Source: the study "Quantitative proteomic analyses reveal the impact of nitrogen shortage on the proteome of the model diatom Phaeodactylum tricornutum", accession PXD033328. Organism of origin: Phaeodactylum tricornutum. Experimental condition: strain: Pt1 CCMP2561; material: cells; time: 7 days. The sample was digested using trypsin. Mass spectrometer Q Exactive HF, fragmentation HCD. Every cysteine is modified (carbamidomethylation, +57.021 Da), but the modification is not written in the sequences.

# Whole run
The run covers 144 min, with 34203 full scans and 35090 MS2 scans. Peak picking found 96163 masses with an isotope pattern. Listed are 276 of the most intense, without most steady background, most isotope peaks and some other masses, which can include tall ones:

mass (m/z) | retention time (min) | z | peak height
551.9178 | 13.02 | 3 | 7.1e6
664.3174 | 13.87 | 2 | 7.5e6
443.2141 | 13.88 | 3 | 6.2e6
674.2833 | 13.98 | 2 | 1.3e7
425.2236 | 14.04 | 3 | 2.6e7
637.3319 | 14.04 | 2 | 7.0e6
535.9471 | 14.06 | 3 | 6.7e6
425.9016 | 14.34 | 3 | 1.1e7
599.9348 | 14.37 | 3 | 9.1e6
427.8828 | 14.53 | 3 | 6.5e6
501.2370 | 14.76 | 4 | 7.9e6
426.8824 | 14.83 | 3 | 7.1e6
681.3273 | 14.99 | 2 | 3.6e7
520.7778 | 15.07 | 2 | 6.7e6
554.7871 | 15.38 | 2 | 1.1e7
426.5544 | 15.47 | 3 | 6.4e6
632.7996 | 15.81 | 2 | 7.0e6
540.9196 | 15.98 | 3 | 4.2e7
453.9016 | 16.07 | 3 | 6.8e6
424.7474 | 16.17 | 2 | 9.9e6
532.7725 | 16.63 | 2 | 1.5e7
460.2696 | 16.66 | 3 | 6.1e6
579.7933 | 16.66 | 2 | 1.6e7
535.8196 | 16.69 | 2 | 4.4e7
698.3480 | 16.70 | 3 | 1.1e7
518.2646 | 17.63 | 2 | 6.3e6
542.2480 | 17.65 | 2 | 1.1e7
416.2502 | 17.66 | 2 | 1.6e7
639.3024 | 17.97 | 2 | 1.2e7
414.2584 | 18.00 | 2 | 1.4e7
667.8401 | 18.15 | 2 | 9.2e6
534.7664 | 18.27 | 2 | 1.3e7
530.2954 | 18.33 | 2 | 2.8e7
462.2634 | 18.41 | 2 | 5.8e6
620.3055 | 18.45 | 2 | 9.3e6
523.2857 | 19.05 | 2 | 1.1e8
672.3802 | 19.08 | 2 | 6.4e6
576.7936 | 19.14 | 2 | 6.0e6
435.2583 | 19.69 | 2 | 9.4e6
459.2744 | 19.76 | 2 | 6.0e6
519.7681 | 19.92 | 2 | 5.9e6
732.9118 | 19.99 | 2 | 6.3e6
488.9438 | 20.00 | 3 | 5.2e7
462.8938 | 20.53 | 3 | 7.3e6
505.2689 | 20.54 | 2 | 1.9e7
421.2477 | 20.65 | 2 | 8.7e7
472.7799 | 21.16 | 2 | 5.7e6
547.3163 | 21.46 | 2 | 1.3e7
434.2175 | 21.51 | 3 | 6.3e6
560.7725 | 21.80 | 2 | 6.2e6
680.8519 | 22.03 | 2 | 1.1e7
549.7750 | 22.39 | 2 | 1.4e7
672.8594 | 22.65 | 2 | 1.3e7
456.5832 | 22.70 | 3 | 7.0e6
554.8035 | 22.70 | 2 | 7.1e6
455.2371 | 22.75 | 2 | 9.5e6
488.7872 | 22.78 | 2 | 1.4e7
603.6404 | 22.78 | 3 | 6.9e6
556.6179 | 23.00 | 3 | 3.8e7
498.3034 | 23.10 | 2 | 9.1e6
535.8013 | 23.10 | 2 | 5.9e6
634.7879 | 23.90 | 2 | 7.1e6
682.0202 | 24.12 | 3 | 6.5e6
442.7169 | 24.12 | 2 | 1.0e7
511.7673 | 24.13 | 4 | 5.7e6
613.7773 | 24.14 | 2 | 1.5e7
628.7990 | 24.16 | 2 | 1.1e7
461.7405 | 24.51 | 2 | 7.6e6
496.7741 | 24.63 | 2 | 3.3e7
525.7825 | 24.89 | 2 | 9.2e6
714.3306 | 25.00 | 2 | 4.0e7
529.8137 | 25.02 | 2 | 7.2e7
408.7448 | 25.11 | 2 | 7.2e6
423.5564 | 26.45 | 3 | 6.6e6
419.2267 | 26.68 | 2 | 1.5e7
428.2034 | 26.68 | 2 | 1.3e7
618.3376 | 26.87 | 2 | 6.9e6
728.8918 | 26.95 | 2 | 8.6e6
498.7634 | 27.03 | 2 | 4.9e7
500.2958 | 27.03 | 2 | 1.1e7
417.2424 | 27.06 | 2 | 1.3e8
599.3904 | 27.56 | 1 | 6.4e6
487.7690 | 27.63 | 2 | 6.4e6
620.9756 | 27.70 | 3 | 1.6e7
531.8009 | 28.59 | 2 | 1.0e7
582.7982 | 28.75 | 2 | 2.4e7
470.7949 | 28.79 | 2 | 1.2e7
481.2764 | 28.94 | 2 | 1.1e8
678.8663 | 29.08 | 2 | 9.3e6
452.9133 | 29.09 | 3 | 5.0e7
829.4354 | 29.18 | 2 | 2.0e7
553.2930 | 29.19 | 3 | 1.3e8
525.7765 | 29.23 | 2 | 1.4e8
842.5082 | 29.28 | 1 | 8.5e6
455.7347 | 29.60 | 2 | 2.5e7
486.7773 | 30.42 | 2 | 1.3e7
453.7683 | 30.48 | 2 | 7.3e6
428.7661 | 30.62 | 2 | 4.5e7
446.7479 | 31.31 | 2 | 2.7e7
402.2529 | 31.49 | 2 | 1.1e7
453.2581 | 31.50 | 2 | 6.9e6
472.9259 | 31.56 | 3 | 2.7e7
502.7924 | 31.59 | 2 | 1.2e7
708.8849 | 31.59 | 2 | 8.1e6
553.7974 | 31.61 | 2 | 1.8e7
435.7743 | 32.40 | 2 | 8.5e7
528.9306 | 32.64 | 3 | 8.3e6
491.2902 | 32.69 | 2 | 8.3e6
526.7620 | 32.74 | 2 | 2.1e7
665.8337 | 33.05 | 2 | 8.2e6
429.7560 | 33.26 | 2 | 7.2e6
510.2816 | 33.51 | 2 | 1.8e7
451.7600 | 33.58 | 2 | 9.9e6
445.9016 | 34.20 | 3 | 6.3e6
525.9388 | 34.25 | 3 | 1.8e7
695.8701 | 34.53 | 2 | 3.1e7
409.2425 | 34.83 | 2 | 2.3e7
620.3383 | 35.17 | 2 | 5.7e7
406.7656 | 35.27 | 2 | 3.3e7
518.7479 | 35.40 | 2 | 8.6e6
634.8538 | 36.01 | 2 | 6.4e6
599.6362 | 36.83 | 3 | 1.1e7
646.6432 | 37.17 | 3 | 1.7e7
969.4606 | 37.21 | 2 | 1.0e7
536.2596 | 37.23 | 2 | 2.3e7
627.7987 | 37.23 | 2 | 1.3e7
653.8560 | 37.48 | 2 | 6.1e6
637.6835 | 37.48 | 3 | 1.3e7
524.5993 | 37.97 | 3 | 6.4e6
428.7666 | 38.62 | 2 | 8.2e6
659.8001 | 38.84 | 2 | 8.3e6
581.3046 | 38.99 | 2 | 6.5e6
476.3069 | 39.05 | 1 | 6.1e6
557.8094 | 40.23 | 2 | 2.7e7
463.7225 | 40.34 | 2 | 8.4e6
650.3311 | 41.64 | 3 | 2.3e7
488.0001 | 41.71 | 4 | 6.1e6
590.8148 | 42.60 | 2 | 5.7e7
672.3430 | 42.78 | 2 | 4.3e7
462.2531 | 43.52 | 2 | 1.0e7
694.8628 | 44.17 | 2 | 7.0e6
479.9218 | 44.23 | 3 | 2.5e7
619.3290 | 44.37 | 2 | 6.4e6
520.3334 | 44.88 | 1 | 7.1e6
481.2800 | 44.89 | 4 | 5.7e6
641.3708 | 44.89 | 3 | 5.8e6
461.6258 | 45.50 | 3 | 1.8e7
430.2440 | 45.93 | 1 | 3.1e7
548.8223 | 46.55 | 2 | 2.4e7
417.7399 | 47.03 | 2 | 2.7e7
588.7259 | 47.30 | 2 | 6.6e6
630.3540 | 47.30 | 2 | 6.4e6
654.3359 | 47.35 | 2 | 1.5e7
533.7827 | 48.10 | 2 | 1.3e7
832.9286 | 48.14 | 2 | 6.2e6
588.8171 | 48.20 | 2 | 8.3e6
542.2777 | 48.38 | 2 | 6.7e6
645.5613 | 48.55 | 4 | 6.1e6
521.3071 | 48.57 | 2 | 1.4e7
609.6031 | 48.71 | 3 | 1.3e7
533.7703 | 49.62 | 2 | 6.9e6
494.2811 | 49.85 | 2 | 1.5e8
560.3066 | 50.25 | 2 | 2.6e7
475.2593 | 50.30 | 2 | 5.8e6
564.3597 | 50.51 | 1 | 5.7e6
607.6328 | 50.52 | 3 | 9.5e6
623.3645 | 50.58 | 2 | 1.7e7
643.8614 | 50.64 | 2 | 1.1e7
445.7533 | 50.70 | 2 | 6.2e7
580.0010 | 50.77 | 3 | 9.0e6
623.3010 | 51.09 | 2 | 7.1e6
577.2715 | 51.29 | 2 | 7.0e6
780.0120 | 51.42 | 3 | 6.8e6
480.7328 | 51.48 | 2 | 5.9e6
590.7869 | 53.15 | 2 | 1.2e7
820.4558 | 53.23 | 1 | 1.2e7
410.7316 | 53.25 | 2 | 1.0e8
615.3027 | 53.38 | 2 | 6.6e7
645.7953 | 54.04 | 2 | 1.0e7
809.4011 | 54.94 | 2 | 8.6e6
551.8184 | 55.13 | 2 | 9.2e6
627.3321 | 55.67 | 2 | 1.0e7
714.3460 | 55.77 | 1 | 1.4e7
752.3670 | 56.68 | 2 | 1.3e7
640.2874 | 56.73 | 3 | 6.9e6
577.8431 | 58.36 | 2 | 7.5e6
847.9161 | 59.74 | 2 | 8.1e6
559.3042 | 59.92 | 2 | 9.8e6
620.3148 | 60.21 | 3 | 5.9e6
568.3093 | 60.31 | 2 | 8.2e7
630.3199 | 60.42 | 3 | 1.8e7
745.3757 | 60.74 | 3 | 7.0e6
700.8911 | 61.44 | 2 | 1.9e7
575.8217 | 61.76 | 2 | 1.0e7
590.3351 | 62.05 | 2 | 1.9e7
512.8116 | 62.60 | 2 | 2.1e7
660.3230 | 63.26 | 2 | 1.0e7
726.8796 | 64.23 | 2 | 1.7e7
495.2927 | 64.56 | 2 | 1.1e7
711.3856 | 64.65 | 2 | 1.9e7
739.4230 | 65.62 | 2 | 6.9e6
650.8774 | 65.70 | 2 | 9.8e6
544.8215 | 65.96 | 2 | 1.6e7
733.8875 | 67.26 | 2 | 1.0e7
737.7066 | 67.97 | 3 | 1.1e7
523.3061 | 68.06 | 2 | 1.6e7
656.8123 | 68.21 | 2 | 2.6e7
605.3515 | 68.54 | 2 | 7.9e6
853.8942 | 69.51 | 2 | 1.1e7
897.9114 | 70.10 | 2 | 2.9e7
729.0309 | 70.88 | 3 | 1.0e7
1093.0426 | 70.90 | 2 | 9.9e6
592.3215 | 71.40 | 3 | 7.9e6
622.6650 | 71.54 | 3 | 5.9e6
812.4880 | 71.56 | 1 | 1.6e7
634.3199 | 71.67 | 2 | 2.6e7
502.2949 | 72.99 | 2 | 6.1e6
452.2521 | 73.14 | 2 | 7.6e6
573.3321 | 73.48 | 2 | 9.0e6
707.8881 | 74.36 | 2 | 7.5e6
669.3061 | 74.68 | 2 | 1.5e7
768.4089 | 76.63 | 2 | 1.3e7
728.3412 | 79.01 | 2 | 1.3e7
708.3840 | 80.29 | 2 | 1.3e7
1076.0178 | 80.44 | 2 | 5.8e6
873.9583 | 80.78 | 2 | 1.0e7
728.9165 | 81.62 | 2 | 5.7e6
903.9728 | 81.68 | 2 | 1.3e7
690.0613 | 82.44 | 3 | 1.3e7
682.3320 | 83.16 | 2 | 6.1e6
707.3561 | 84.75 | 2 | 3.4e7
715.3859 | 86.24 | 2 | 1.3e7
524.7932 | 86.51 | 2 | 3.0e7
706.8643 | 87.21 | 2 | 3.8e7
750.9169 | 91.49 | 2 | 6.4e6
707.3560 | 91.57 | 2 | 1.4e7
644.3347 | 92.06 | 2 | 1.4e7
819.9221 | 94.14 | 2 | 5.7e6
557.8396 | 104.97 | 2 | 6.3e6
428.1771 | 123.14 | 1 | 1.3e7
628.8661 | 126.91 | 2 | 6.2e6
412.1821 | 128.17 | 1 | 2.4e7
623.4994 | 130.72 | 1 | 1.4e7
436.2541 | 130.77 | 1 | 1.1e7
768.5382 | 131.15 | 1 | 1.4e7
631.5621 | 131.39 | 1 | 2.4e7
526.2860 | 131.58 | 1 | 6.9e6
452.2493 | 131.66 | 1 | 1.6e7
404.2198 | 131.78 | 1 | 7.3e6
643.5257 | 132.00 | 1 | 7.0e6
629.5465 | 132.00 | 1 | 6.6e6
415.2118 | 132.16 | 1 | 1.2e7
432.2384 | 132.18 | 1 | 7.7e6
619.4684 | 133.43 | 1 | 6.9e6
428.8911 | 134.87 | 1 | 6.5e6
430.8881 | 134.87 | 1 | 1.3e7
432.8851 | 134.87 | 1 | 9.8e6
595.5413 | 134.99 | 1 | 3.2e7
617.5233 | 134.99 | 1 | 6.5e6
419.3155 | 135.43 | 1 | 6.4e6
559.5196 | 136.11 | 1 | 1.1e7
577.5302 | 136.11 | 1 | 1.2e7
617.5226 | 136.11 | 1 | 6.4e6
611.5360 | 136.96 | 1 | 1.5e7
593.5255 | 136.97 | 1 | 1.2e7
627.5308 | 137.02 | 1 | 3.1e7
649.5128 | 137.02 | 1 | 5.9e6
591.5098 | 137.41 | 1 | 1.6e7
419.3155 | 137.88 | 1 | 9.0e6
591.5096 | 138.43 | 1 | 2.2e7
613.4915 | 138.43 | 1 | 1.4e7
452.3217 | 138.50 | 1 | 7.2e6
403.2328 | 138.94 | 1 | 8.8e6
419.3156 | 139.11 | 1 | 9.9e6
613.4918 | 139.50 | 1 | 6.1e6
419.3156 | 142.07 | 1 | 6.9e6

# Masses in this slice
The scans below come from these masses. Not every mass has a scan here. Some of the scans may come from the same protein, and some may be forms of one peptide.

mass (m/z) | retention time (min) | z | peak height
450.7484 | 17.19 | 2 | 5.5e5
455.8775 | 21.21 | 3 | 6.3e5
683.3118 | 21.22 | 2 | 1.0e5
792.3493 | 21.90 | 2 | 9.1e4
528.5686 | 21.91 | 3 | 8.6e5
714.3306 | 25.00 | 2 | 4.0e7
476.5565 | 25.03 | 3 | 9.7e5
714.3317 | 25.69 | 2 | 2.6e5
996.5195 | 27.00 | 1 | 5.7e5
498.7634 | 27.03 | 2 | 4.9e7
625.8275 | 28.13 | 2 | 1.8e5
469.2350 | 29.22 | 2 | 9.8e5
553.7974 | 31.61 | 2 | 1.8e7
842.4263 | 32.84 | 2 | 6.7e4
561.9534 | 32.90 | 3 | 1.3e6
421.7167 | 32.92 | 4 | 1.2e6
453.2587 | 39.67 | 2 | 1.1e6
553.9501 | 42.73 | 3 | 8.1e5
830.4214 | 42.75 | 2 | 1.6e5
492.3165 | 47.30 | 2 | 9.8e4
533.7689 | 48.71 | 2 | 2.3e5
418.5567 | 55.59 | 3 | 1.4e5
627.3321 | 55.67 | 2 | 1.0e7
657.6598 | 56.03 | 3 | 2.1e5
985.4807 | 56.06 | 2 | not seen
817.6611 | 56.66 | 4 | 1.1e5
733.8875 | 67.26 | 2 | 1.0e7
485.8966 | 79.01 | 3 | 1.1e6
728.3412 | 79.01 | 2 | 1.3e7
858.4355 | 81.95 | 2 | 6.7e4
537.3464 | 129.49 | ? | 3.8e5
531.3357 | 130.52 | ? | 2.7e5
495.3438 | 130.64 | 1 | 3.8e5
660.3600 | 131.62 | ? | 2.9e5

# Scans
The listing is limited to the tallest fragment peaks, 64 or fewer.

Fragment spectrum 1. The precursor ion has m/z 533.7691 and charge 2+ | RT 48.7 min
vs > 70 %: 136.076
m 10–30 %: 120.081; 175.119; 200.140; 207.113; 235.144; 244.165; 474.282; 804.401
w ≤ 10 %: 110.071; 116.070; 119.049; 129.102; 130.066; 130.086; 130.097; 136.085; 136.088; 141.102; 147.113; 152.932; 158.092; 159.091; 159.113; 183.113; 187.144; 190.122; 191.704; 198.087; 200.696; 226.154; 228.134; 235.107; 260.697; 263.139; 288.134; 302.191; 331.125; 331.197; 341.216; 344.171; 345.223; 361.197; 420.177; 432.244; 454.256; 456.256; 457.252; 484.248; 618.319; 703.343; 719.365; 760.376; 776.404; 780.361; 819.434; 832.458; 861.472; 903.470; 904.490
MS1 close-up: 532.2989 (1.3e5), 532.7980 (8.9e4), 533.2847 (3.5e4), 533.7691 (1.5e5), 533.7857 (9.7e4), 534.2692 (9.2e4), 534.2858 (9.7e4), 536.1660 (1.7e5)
Peak assignments: 136.076 Imm-Y, 235.144 a(2), 804.401 y(6), 175.119 y(1), 474.282 y(3), 159.091 Imm-W, 903.470 y(7), 344.171 y(2)-NH3, 331.125 TND internal, 263.139 b(2), 158.092 y(1)-NH3, 361.197 y(2), 457.252 y(3)-NH3
Peptide candidates: {"YVTNDLWR": 0.99}
Source protein: Kelch repeat protein (PTTT1_LOCUS42224, A0A8J9XAU0)

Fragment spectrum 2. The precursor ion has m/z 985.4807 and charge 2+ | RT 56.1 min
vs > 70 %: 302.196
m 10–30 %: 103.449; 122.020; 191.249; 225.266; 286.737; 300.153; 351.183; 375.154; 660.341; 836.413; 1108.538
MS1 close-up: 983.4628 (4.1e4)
Peak assignments: 1108.538 y(9), 300.153 b(3), 660.341 y(5)
Peptide candidates: {"DAIAPLSGHYLGDQEEVR": 0.60}
Source protein: Phosphoglycerate mutase (PGAM_4, B7GEI2), if the peptide is right

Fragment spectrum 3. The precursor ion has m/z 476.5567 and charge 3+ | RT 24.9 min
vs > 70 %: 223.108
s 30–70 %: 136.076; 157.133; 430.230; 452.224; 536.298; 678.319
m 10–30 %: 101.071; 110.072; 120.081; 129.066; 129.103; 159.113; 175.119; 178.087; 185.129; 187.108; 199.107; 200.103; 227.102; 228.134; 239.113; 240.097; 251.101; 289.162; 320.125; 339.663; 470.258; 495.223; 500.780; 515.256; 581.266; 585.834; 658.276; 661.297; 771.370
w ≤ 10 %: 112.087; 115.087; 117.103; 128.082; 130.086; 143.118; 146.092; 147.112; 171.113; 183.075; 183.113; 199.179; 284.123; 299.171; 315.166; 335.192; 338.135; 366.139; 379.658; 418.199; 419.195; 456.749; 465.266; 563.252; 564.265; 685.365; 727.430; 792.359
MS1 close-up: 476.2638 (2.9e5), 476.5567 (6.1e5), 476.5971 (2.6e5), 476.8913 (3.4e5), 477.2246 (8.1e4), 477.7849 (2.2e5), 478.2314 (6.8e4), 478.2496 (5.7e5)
Peak assignments: 223.108 a(2), 678.319 y(6), 136.076 Imm-Y, 452.224 y(4), 581.266 y(5), 101.071 Imm-Q, 320.125 b(3)-H2O, 251.101 b(2), 339.663 y(6)++, 661.297 y(6)-NH3, 563.252 y(5)-H2O, 419.195 b(4)-H2O, 338.135 b(3), 315.166 SVQ internal, 284.123 PEG internal, 792.359 y(7), 112.087 Imm-R-NH3, 299.171 VQA internal
Peptide candidates: {"SYSVQANPEGGRY": 0.99}
Source protein: Multifunctional fusion protein (rbcS, A0T0E2)

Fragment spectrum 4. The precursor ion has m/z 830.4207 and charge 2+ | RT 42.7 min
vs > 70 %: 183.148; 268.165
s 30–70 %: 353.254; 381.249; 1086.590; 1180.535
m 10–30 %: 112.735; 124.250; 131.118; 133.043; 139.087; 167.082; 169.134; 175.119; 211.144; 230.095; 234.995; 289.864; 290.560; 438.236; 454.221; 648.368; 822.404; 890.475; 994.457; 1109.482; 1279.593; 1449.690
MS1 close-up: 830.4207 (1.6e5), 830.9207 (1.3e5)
Peak assignments: 183.148 a(2), 268.165 b(3), 1180.535 y(10), 381.249 b(4), 353.254 a(4), 994.457 y(8), 1279.593 y(11), 175.119 y(1), 822.404 y(6), 211.144 b(2), 1449.690 y(13), 648.368 b(7)-H2O, 1109.482 y(9)
Peptide candidates: {"PLGLVADGDQEKFDR": 0.99}
Source protein: Fucoxanthin-chlorophyll a-c binding protein C, chloroplastic (FCPC, Q08586) (or a close relative)

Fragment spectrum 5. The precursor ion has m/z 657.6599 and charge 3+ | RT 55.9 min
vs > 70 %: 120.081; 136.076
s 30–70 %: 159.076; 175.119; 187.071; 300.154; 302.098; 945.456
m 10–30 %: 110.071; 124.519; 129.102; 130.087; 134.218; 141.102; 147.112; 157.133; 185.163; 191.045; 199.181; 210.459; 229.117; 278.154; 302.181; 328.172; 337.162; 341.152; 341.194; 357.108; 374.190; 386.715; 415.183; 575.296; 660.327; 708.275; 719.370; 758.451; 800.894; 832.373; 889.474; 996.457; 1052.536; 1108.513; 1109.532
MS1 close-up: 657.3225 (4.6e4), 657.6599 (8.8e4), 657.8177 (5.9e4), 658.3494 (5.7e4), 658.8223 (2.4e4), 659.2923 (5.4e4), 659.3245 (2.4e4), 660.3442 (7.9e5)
Peak assignments: 136.076 Imm-Y, 175.119 y(1), 187.071 b(2), 945.456 y(8), 300.154 b(3), 159.076 a(2), 660.327 y(5), 832.373 y(7), 110.071 Imm-H, 1108.513 y(9), 229.117 EV internal
Peptide candidates: {"DAIAPLSGHYLGDQEEVR picked at isotope +1": 0.90}
Source protein: Phosphoglycerate mutase (PGAM_4, B7GEI2)

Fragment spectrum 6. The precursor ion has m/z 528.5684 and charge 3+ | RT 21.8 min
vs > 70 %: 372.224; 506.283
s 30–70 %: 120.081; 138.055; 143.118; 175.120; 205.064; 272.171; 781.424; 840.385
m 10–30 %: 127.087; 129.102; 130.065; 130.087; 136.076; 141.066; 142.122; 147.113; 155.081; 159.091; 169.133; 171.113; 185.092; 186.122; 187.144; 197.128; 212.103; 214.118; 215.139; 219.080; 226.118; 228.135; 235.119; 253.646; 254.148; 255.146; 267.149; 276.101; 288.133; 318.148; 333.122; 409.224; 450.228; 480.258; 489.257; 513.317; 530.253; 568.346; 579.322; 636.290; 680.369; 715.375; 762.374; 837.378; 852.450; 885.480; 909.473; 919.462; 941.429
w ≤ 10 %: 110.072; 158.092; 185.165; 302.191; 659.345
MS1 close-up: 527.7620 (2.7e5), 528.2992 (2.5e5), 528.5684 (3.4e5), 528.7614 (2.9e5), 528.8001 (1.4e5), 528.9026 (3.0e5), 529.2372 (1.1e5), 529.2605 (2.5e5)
Peak assignments: 506.283 y(4), 175.120 y(1), 272.171 y(2), 159.091 Imm-W, 219.080 b(2), 253.646 y(4)++, 409.224 y(3), 837.378 y(7), 255.146 y(2)-NH3, 155.081 b(2)-CH4SO, 333.122 b(3), 489.257 y(4)-NH3, 158.092 y(1)-NH3, 110.072 Imm-H
Peptide candidates: {"AM[Oxidation]NVEWTDDPHPR": 0.99}
Source protein: Multifunctional fusion protein (rbcS, A0T0E2)

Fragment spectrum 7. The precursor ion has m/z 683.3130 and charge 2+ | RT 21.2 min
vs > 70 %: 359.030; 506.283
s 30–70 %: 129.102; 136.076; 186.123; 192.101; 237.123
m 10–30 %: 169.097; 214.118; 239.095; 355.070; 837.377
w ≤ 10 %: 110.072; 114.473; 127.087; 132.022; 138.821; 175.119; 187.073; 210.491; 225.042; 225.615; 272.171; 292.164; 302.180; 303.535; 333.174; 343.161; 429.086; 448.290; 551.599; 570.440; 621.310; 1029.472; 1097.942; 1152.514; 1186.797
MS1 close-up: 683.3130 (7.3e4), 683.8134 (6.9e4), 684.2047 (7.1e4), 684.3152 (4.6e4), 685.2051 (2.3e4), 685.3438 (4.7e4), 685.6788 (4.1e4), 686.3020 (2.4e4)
Compared with scan 6, this peptide measures about 218.07 Da lighter. Recurring here: that scan's y(1), y(2), y(4) and y(7).
Peak assignments: 506.283 y(4), 186.123 a(2), 214.118 b(2), 837.377 y(7), 272.171 y(2), 343.161 b(3), 110.072 Imm-H, 1152.514 y(9), 621.310 y(5), 175.119 y(1)
Peptide candidates: {"NVEWTDDPHPR": 0.99}
Source protein: Multifunctional fusion protein (rbcS, A0T0E2)

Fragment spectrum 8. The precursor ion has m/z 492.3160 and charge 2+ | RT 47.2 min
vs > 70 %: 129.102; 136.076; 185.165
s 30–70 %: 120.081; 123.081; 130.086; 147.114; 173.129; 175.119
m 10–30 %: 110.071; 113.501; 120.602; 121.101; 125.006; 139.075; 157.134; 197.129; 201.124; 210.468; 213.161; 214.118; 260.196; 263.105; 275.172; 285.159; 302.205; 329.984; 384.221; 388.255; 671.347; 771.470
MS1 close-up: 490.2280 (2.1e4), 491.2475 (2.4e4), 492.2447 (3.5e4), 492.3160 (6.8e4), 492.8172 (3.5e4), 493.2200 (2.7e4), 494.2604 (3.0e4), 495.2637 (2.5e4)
Peak assignments: 185.165 a(2), 129.102 y(1)-H2O, 147.114 y(1), 130.086 y(1)-NH3, 213.161 b(2), 214.118 AAA internal, 275.172 y(3), 771.470 y(9), 388.255 y(4)
Peptide candidates: {"LVAAAAVLAGK": 0.80}
Source protein: Kelch repeat protein (PTTT1_LOCUS42224, A0A8J9XAU0), if the peptide is right

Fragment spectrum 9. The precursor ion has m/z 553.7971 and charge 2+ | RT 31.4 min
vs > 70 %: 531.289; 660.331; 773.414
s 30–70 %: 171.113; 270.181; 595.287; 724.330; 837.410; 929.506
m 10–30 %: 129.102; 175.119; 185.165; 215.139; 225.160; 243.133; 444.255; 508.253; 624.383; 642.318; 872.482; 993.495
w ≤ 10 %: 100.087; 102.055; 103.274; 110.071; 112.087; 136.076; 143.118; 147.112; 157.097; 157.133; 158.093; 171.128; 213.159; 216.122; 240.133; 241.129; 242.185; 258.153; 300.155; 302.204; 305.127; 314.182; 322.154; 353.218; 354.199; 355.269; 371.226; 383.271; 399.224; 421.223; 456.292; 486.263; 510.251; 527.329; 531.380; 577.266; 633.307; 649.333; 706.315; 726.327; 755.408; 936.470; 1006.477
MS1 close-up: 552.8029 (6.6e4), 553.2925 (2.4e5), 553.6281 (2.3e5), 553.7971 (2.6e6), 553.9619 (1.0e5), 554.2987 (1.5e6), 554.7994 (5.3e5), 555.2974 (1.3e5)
Peak assignments: 773.414 y(7)-CH4SO, 660.331 y(6)-CH4SO, 531.289 y(5)-CH4SO, 929.506 y(9)-CH4SO, 171.113 b(2), 270.181 b(3), 595.287 y(5), 724.330 y(6), 837.410 y(7), 175.119 y(1), 993.495 y(9), 444.255 y(4)-CH4SO, 872.482 y(8)-CH4SO, 508.253 y(4), 143.118 a(2), 242.185 a(3), 322.154 y(2), 706.315 y(6)-H2O, 936.470 y(8), 112.087 Imm-R-NH3, 399.224 GVLE internal, 102.055 Imm-E, 258.153 y(2)-CH4SO, 305.127 y(2)-NH3, 421.223 y(3), 158.093 y(1)-NH3
Peptide candidates: {"IGVLESSVM[Oxidation]R": 0.99}
Source protein: Fucoxanthin-chlorophyll a-c binding protein C, chloroplastic (FCPC, Q08586) (or a close relative)

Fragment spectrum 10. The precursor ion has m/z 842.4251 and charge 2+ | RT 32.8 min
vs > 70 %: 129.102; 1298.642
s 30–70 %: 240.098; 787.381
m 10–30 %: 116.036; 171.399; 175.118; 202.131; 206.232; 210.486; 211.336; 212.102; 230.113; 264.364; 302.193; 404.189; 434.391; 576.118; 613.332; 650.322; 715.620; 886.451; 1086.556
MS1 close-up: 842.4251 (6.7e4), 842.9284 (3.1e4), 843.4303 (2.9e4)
Peak assignments: 1298.642 y(11), 787.381 y(6), 240.098 b(2)-H2O, 650.322 y(5), 886.451 y(7), 1086.556 y(9), 175.118 y(1), 230.113 a(2)
Peptide candidates: {"QEKPDSIVHFAEQR": 0.90}
Source protein: UDP-sulfoquinovose synthase, plastid (SQD1, B5Y493)

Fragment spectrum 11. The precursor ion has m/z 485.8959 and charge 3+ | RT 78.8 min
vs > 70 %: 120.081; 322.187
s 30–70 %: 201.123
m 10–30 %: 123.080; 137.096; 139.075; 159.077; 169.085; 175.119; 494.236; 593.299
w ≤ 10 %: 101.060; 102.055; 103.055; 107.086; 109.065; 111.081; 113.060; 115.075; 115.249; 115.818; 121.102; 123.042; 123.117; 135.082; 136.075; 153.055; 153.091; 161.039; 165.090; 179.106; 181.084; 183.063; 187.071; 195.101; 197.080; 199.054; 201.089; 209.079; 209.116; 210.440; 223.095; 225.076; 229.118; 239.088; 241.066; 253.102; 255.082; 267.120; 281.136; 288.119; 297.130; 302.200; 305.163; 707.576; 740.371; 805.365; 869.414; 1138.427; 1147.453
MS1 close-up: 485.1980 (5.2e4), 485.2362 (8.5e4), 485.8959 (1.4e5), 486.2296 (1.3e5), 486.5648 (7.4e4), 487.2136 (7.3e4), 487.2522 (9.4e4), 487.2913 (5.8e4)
Peak assignments: 322.187 y(2), 120.081 Imm-F, 201.123 a(2), 494.236 y(4), 175.119 y(1), 593.299 y(5), 159.077 TG internal, 187.071 GE internal, 288.119 TGE internal, 102.055 Imm-E, 740.371 y(6), 229.118 b(2), 305.163 y(2)-NH3, 869.414 y(7)
Peptide candidates: {"DLTGEAEFVGDFR": 0.99}
Source protein: Fucoxanthin-chlorophyll a-c binding protein C, chloroplastic (FCPC, Q08586) (or a close relative)

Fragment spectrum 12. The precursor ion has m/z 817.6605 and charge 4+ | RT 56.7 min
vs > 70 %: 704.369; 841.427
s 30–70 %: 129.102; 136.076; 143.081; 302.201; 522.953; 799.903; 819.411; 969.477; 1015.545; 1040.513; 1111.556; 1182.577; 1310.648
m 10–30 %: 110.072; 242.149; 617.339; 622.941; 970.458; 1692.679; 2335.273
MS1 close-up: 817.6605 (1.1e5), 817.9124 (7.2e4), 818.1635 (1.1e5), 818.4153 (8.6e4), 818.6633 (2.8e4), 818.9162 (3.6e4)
Peak assignments: 841.427 y(7), 704.369 y(6), 1111.556 y(10), 1040.513 y(9), 143.081 b(2), 799.903 y(29)++++, 1182.577 y(11), 969.477 y(8), 1310.648 y(12), 242.149 b(3), 110.072 Imm-H, 617.339 y(5)
Peptide candidates: {"AAVTTIQQEKDDEIQSSLQAAAQHSQSNIR": 0.90}
Source protein: Uncharacterized protein (PHATRDRAFT_50043, B7GCQ8)

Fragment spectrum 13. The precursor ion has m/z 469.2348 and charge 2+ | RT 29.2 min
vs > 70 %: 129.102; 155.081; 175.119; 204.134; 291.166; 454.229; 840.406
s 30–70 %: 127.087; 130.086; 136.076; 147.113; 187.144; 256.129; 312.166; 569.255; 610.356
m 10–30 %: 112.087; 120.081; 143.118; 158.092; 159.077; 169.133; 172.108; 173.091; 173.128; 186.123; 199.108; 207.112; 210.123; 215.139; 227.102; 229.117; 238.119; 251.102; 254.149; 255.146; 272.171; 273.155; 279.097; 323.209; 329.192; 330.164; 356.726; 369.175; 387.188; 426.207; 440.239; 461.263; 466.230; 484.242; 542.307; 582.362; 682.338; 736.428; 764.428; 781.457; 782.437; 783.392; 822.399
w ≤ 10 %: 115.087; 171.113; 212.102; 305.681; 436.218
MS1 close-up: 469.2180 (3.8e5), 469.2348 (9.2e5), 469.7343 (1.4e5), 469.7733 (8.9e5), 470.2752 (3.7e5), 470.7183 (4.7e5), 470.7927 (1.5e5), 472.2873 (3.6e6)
Peak assignments: 291.166 y(3), 155.081 b(2), 454.229 y(4), 840.406 y(8), 129.102 y(1)-H2O, 204.134 y(2), 569.255 y(5), 127.087 a(2), 147.113 y(1), 256.129 b(3), 130.086 y(1)-NH3, 136.076 Imm-Y, 187.144 TI-CO internal, 238.119 b(3)-H2O, 682.338 y(6), 783.392 y(7), 186.123 y(2)-H2O, 822.399 y(8)-H2O, 387.188 GTID internal, 330.164 TID internal, 251.102 YS internal, 484.242 b(5), 159.077 GT internal, 229.117 ID internal, 466.230 b(5)-H2O, 273.155 y(3)-H2O, 215.139 TI internal, 279.097 DY internal, 436.218 y(4)-H2O
Peptide candidates: {"PGTIDYSGK": 0.99}
Source protein: Fucoxanthin-chlorophyll a-c binding protein C, chloroplastic (FCPC, Q08586) (or a close relative)

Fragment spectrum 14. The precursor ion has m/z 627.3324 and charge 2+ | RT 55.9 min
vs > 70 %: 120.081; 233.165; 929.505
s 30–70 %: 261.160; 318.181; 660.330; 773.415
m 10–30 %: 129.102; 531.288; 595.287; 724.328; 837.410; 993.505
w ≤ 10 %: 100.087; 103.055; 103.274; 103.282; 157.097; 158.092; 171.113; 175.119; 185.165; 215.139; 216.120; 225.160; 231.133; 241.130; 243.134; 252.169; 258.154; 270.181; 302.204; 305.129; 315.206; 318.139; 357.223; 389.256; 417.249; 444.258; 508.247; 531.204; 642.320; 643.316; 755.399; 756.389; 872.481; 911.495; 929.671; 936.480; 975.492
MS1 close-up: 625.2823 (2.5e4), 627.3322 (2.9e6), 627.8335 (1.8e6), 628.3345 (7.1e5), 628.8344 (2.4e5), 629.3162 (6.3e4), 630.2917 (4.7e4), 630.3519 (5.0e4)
Compared with scan 9, the neutral mass is about 147.07 Da heavier. Shared peaks include that scan's y(1), y(5), y(6), y(7), y(8) and y(9). Shifted by that mass: that scan's b(2) to 318.181 (b(3) here), b(3) to 417.249 (b(4) here).
Peak assignments: 233.165 a(2), 929.505 y(9)-CH4SO, 120.081 Imm-F, 773.415 y(7)-CH4SO, 318.181 b(3), 261.160 b(2), 660.330 y(6)-CH4SO, 531.288 y(5)-CH4SO, 993.505 y(9), 837.410 y(7), 724.328 y(6), 595.287 y(5), 129.102 GV-CO internal, 389.256 a(4), 270.181 IGV internal, 175.119 y(1), 872.481 y(8)-CH4SO, 243.134 LE internal, 444.258 y(4)-CH4SO, 417.249 b(4), 357.223 y(3)-CH4SO, 215.139 LE-CO internal, 258.154 y(2)-CH4SO, 936.480 y(8), 157.097 GV internal, 171.113 IG internal, 158.092 y(1)-NH3, 975.492 y(9)-H2O, 305.129 y(2)-NH3
Peptide candidates: {"FIGVLESSVM[Oxidation]R": 0.99}
Source protein: Fucoxanthin-chlorophyll a-c binding protein C, chloroplastic (FCPC, Q08586) (or a close relative)

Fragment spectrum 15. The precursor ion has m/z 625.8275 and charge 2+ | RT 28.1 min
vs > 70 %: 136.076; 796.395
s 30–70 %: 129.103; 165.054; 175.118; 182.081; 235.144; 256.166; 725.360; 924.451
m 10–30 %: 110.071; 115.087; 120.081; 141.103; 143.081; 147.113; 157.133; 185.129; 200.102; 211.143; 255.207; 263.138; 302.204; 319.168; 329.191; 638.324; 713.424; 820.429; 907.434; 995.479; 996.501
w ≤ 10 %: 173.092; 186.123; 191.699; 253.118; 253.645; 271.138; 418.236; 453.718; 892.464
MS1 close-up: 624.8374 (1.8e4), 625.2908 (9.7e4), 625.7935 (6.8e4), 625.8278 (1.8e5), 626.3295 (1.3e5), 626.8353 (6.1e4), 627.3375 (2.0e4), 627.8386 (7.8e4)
Peak assignments: 136.076 Imm-Y, 796.395 y(8), 256.166 b(3), 725.360 y(7), 175.118 y(1), 924.451 y(9), 235.144 YV-CO internal, 638.324 y(6), 157.133 AL-CO internal, 995.479 y(10), 200.102 AQ internal, 143.081 b(2), 907.434 y(9)-NH3, 263.138 YV internal, 319.168 y(3), 185.129 AL internal, 115.087 a(2), 271.138 AQA internal, 453.718 y(9)-H2O++, 418.236 y(4)
Peptide candidates: {"AALAQASGYVSGR": 0.99}
Source protein: Uncharacterized protein (PTTT1_LOCUS55347, A0A8J9SYS8)

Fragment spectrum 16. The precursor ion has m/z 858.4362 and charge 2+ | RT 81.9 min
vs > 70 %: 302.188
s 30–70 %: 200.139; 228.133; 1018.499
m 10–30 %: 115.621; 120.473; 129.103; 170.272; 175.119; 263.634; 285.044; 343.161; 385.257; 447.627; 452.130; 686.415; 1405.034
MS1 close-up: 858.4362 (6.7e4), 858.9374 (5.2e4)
Peak assignments: 200.139 a(2), 228.133 b(2), 1018.499 y(9), 385.257 y(3), 343.161 b(3), 686.415 y(6), 175.119 y(1)
Peptide candidates: {"NIDIELGCDSLTPIR": 0.90}
Source protein: UDP-sulfoquinovose synthase, plastid (SQD1, B5Y493)

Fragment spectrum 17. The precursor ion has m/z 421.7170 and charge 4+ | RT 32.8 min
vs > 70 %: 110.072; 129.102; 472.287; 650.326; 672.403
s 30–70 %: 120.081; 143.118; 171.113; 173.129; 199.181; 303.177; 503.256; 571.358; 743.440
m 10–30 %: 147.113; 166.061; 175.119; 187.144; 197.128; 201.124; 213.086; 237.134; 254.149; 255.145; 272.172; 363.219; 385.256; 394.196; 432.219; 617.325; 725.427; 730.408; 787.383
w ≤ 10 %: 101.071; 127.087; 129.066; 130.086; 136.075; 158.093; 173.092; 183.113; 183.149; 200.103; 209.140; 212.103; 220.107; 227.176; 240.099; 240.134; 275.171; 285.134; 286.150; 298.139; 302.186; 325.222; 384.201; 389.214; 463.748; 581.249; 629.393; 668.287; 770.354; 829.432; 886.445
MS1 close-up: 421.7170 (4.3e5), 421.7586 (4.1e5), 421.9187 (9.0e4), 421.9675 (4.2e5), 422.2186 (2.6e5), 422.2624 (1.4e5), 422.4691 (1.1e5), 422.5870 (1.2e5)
The same neutral mass as scan 10, at another charge and at about the same time. The peaks in common include scan 10's y(1), y(5), y(6) and y(7).
Peak assignments: 110.072 Imm-H, 650.326 y(5), 120.081 Imm-F, 503.256 y(4), 303.177 y(2), 175.119 y(1), 787.383 y(6), 394.196 y(6)++, 432.219 y(3), 101.071 a(1), 886.445 y(7), 286.150 y(2)-NH3, 240.099 b(2)-H2O, 158.093 y(1)-NH3, 668.287 b(6)-NH3, 384.201 VHF internal, 770.354 y(6)-NH3
Peptide candidates: {"QEKPDSIVHFAEQR": 0.99}
Source protein: UDP-sulfoquinovose synthase, plastid (SQD1, B5Y493)

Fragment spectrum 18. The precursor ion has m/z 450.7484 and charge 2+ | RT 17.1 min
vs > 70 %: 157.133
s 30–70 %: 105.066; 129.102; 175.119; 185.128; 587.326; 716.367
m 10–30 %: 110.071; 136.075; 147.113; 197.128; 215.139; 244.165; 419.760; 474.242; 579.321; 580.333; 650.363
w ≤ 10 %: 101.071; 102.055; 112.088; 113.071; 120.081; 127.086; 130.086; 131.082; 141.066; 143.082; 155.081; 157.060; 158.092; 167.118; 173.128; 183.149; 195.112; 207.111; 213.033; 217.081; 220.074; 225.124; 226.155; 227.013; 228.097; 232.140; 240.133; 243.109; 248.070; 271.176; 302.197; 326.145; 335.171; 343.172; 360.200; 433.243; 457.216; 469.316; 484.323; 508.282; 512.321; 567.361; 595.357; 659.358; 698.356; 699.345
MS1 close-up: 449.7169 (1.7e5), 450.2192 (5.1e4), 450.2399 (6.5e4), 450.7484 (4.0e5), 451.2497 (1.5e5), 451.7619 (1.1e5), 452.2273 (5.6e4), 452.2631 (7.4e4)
Peak assignments: 157.133 a(2), 716.367 y(6), 587.326 y(5), 175.119 y(1), 185.128 b(2), 474.242 y(4), 158.092 y(1)-NH3, 698.356 y(6)-H2O, 232.140 y(2), 102.055 Imm-E, 457.216 y(4)-NH3, 101.071 Imm-Q, 243.109 NQ internal, 360.200 y(3), 112.088 Imm-R-NH3, 699.345 y(6)-NH3, 343.172 y(3)-NH3, 167.118 b(2)-H2O
Peptide candidates: {"AIELNQGR": 0.99}
Source protein: Fucoxanthin-chlorophyll a-c binding protein C, chloroplastic (FCPC, Q08586) (or a close relative)

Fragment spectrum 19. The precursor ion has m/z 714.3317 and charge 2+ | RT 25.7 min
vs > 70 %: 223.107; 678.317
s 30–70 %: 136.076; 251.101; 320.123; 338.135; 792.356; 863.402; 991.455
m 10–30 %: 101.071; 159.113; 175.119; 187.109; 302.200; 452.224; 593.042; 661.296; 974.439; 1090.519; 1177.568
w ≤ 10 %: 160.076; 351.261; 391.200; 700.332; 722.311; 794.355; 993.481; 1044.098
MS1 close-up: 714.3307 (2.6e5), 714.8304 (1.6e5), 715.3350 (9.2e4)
Same neutral mass as scan 3, in a different charge state. Recurring here: scan 3's b(2), b(3), y(4), y(6) and y(7).
Peak assignments: 678.317 y(6), 223.107 a(2), 320.123 b(3)-H2O, 863.402 y(8), 792.356 y(7), 991.455 y(9), 251.101 b(2), 338.135 b(3), 136.076 Imm-Y, 452.224 y(4), 159.113 SV-CO internal, 1177.568 y(11), 187.109 SV internal, 1090.519 y(10), 101.071 Imm-Q, 974.439 y(9)-NH3, 661.296 y(6)-NH3
Peptide candidates: {"SYSVQANPEGGRY": 0.99}
Source protein: Multifunctional fusion protein (rbcS, A0T0E2)

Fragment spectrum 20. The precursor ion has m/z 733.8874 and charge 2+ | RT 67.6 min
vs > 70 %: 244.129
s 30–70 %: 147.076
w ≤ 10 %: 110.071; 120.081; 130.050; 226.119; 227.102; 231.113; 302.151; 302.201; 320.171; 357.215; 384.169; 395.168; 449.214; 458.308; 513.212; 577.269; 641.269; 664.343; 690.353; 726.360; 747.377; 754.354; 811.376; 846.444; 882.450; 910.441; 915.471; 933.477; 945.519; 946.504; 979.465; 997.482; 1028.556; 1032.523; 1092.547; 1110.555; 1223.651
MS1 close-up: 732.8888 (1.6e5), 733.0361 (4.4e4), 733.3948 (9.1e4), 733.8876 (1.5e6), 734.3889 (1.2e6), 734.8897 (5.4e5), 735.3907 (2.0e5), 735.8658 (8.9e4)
Peak assignments: 244.129 y(2), 147.076 y(1), 641.269 b(5), 754.354 b(6), 130.050 y(1)-NH3, 979.465 b(9)-H2O, 227.102 y(2)-NH3, 811.376 b(7), 910.441 b(8), 513.212 b(4), 384.169 b(3), 1092.547 b(10)-H2O, 997.482 b(9), 846.444 b(8)-CH4SO, 690.353 b(6)-CH4SO, 747.377 b(7)-CH4SO, 933.477 b(9)-CH4SO, 577.269 b(5)-CH4SO, 357.215 y(3), 110.071 Imm-H, 882.450 a(8), 449.214 b(4)-CH4SO, 320.171 b(3)-CH4SO, 395.168 HEQ internal, 1110.555 b(10), 226.119 y(2)-H2O, 1223.651 b(11), 726.360 a(6)
Peptide candidates: {"M[Oxidation]VHEQLGVSLLPQ": 0.98}
Source protein: Fucoxanthin-chlorophyll a-c binding protein C, chloroplastic (FCPC, Q08586) (or a close relative)

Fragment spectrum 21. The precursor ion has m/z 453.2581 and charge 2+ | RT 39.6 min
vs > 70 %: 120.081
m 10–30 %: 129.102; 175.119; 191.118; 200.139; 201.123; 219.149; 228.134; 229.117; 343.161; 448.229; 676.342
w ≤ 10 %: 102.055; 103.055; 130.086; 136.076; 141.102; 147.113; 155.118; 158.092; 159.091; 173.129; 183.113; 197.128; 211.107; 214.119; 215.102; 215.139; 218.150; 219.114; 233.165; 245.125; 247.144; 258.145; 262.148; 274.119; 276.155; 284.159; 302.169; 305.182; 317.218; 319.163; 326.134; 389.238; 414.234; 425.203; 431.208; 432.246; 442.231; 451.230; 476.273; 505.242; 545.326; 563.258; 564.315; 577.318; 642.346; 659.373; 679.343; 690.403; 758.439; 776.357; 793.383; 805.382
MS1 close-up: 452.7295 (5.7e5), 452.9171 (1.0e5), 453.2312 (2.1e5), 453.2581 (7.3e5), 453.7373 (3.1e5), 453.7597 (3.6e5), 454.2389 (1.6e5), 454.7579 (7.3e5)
Peak assignments: 120.081 Imm-F, 219.149 a(2), 201.123 y(2)-NH3, 228.134 NL internal, 343.161 NLD internal, 129.102 y(1)-H2O, 200.139 y(2)-H2O, 229.117 LD internal, 147.113 y(1), 659.373 y(6), 218.150 y(2), 130.086 y(1)-NH3, 317.218 y(3), 442.231 VNLD internal, 432.246 y(4), 247.144 b(2), 545.326 y(5), 214.119 VN internal, 215.102 DV internal, 642.346 y(6)-NH3, 414.234 y(4)-H2O, 758.439 y(7)
Peptide candidates: {"FVNLDVAK": 0.99}
Source protein: UDP-sulfoquinovose synthase, plastid (SQD1, B5Y493)

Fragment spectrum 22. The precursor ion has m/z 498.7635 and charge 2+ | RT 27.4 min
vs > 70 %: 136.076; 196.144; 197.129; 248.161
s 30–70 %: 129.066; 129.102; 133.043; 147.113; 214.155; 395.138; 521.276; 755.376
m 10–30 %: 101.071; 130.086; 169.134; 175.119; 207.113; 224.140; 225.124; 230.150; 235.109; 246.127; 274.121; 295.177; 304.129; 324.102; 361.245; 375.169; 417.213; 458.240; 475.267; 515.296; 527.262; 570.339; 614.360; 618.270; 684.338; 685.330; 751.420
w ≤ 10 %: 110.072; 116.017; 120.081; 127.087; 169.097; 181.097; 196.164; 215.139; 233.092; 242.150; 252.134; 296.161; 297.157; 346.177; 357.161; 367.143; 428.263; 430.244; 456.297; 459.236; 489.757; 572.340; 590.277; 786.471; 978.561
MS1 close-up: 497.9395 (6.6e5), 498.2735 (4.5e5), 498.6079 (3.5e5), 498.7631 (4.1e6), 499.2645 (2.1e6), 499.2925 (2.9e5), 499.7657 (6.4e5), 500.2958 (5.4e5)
Peak assignments: 197.129 IT-H2O internal, 136.076 Imm-Y, 248.161 y(2), 214.155 a(2), 521.276 y(4), 755.376 y(6), 395.138 AYC internal, 129.102 y(1)-H2O, 147.113 y(1), 133.043 Imm-C(cam), 684.338 y(5), 207.113 AY-CO internal, 130.086 y(1)-NH3, 361.245 y(3), 246.127 CI-CO internal, 224.140 b(2)-H2O, 324.102 YC internal, 101.071 a(1), 618.270 b(5)-H2O, 230.150 y(2)-H2O, 458.240 b(4)-H2O, 295.177 b(3)-H2O, 235.109 AY internal, 375.169 CIT internal, 274.121 CI internal, 225.124 b(2)-NH3, 489.757 precursor-H2O++, 242.150 b(2), 296.161 b(3)-NH3, 357.161 CIT-H2O internal, 215.139 IT internal, 252.134 y(4)-H2O++
Peptide candidates: {"QIAYCITK": 0.99}
Source protein: Multifunctional fusion protein (rbcS, A0T0E2)

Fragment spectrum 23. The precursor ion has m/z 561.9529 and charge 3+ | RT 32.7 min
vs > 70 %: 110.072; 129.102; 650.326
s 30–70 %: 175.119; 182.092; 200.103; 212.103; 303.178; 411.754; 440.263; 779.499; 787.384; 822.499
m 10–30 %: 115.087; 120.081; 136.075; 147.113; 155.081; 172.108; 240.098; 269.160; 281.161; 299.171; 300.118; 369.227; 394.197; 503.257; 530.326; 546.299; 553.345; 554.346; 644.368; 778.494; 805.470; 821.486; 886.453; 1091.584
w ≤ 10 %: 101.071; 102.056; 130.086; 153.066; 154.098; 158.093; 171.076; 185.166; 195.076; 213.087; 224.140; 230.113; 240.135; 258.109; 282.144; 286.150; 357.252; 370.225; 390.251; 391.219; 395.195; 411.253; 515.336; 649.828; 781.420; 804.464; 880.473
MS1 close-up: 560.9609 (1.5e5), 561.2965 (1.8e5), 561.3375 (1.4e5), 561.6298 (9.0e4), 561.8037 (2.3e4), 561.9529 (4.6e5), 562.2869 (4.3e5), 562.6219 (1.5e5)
The same neutral mass as scan 10, at another charge and at about the same time. The peaks in common include scan 10's y(1), y(5), y(6) and y(7).
Peak assignments: 110.072 Imm-H, 650.326 y(5), 787.384 y(6), 175.119 y(1), 303.178 y(2), 394.197 y(6)++, 120.081 Imm-F, 503.257 y(4), 240.098 b(2)-H2O, 300.118 PDS internal, 886.453 y(7), 101.071 a(1), 258.109 b(2), 649.828 y(11)++, 230.113 a(2), 158.093 y(1)-NH3, 286.150 y(2)-NH3, 102.056 Imm-E
Peptide candidates: {"QEKPDSIVHFAEQR": 0.99}
Source protein: UDP-sulfoquinovose synthase, plastid (SQD1, B5Y493)

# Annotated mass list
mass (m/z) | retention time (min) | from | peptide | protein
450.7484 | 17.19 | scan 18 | AIELNQGR | FCPC (or a close relative)
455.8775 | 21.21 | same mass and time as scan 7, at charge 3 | NVEWTDDPHPR | rbcS
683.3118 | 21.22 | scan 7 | NVEWTDDPHPR | rbcS
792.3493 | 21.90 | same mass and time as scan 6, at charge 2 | AM[Oxidation]NVEWTDDPHPR | rbcS
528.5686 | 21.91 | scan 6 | AM[Oxidation]NVEWTDDPHPR | rbcS
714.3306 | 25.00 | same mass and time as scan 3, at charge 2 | SYSVQANPEGGRY | rbcS
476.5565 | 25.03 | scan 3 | SYSVQANPEGGRY | rbcS
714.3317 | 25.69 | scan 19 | SYSVQANPEGGRY | rbcS
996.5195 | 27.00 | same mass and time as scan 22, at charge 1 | QIAYCITK | rbcS
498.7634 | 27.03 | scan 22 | QIAYCITK | rbcS
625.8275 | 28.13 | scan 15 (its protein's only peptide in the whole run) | AALAQASGYVSGR | Uncharacterized protein (A0A8J9SYS8) (rests on one peptide)
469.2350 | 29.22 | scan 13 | PGTIDYSGK | FCPC (or a close relative)
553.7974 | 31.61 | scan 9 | IGVLESSVM[Oxidation]R | FCPC (or a close relative)
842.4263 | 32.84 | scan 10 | QEKPDSIVHFAEQR | SQD1
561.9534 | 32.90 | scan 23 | QEKPDSIVHFAEQR | SQD1
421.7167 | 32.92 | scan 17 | QEKPDSIVHFAEQR | SQD1
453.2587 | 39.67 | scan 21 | FVNLDVAK | SQD1
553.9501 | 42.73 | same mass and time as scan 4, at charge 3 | PLGLVADGDQEKFDR | FCPC (or a close relative)
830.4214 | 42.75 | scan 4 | PLGLVADGDQEKFDR | FCPC (or a close relative)
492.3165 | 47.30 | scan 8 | LVAAAAVLAGK (uncertain) | Kelch repeat protein (A0A8J9XAU0), if the peptide is right
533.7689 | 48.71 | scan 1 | YVTNDLWR | Kelch repeat protein (A0A8J9XAU0)
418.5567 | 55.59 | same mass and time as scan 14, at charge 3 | FIGVLESSVM[Oxidation]R | FCPC (or a close relative)
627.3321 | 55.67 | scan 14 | FIGVLESSVM[Oxidation]R | FCPC (or a close relative)
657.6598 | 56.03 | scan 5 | DAIAPLSGHYLGDQEEVR picked at isotope +1 | Phosphoglycerate mutase (B7GEI2)
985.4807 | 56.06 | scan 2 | DAIAPLSGHYLGDQEEVR (uncertain) | Phosphoglycerate mutase (B7GEI2), if the peptide is right
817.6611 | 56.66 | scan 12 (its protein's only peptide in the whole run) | AAVTTIQQEKDDEIQSSLQAAAQHSQSNIR | Uncharacterized protein (B7GCQ8) (rests on one peptide)
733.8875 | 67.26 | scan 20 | M[Oxidation]VHEQLGVSLLPQ | FCPC (or a close relative)
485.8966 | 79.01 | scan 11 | DLTGEAEFVGDFR | FCPC (or a close relative)
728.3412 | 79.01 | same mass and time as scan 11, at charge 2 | DLTGEAEFVGDFR | FCPC (or a close relative)
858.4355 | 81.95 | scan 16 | NIDIELGCDSLTPIR | SQD1
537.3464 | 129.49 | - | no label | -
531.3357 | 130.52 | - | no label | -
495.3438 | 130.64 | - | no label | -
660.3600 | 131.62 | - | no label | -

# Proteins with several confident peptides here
- Scans 3, 6, 7, 19 and 22: 4 peptides of Multifunctional fusion protein (rbcS, A0T0E2). These scans cover residues 22-29, 32-44 and 127-139 of its 139 residues.
- Scans 4, 9, 11, 13, 14, 18 and 20: 7 peptides of Fucoxanthin-chlorophyll a-c binding protein C, chloroplastic (FCPC, Q08586). These scans cover residues 48-62, 91-99, 124-147, 168-175 and 185-197 of its 197 residues. Each could also come from a close relative.
- Scans 10, 16, 17, 21 and 23: 3 peptides of UDP-sulfoquinovose synthase, plastid (SQD1, B5Y493). These scans cover residues 84-98, 117-124 and 135-148 of its 456 residues.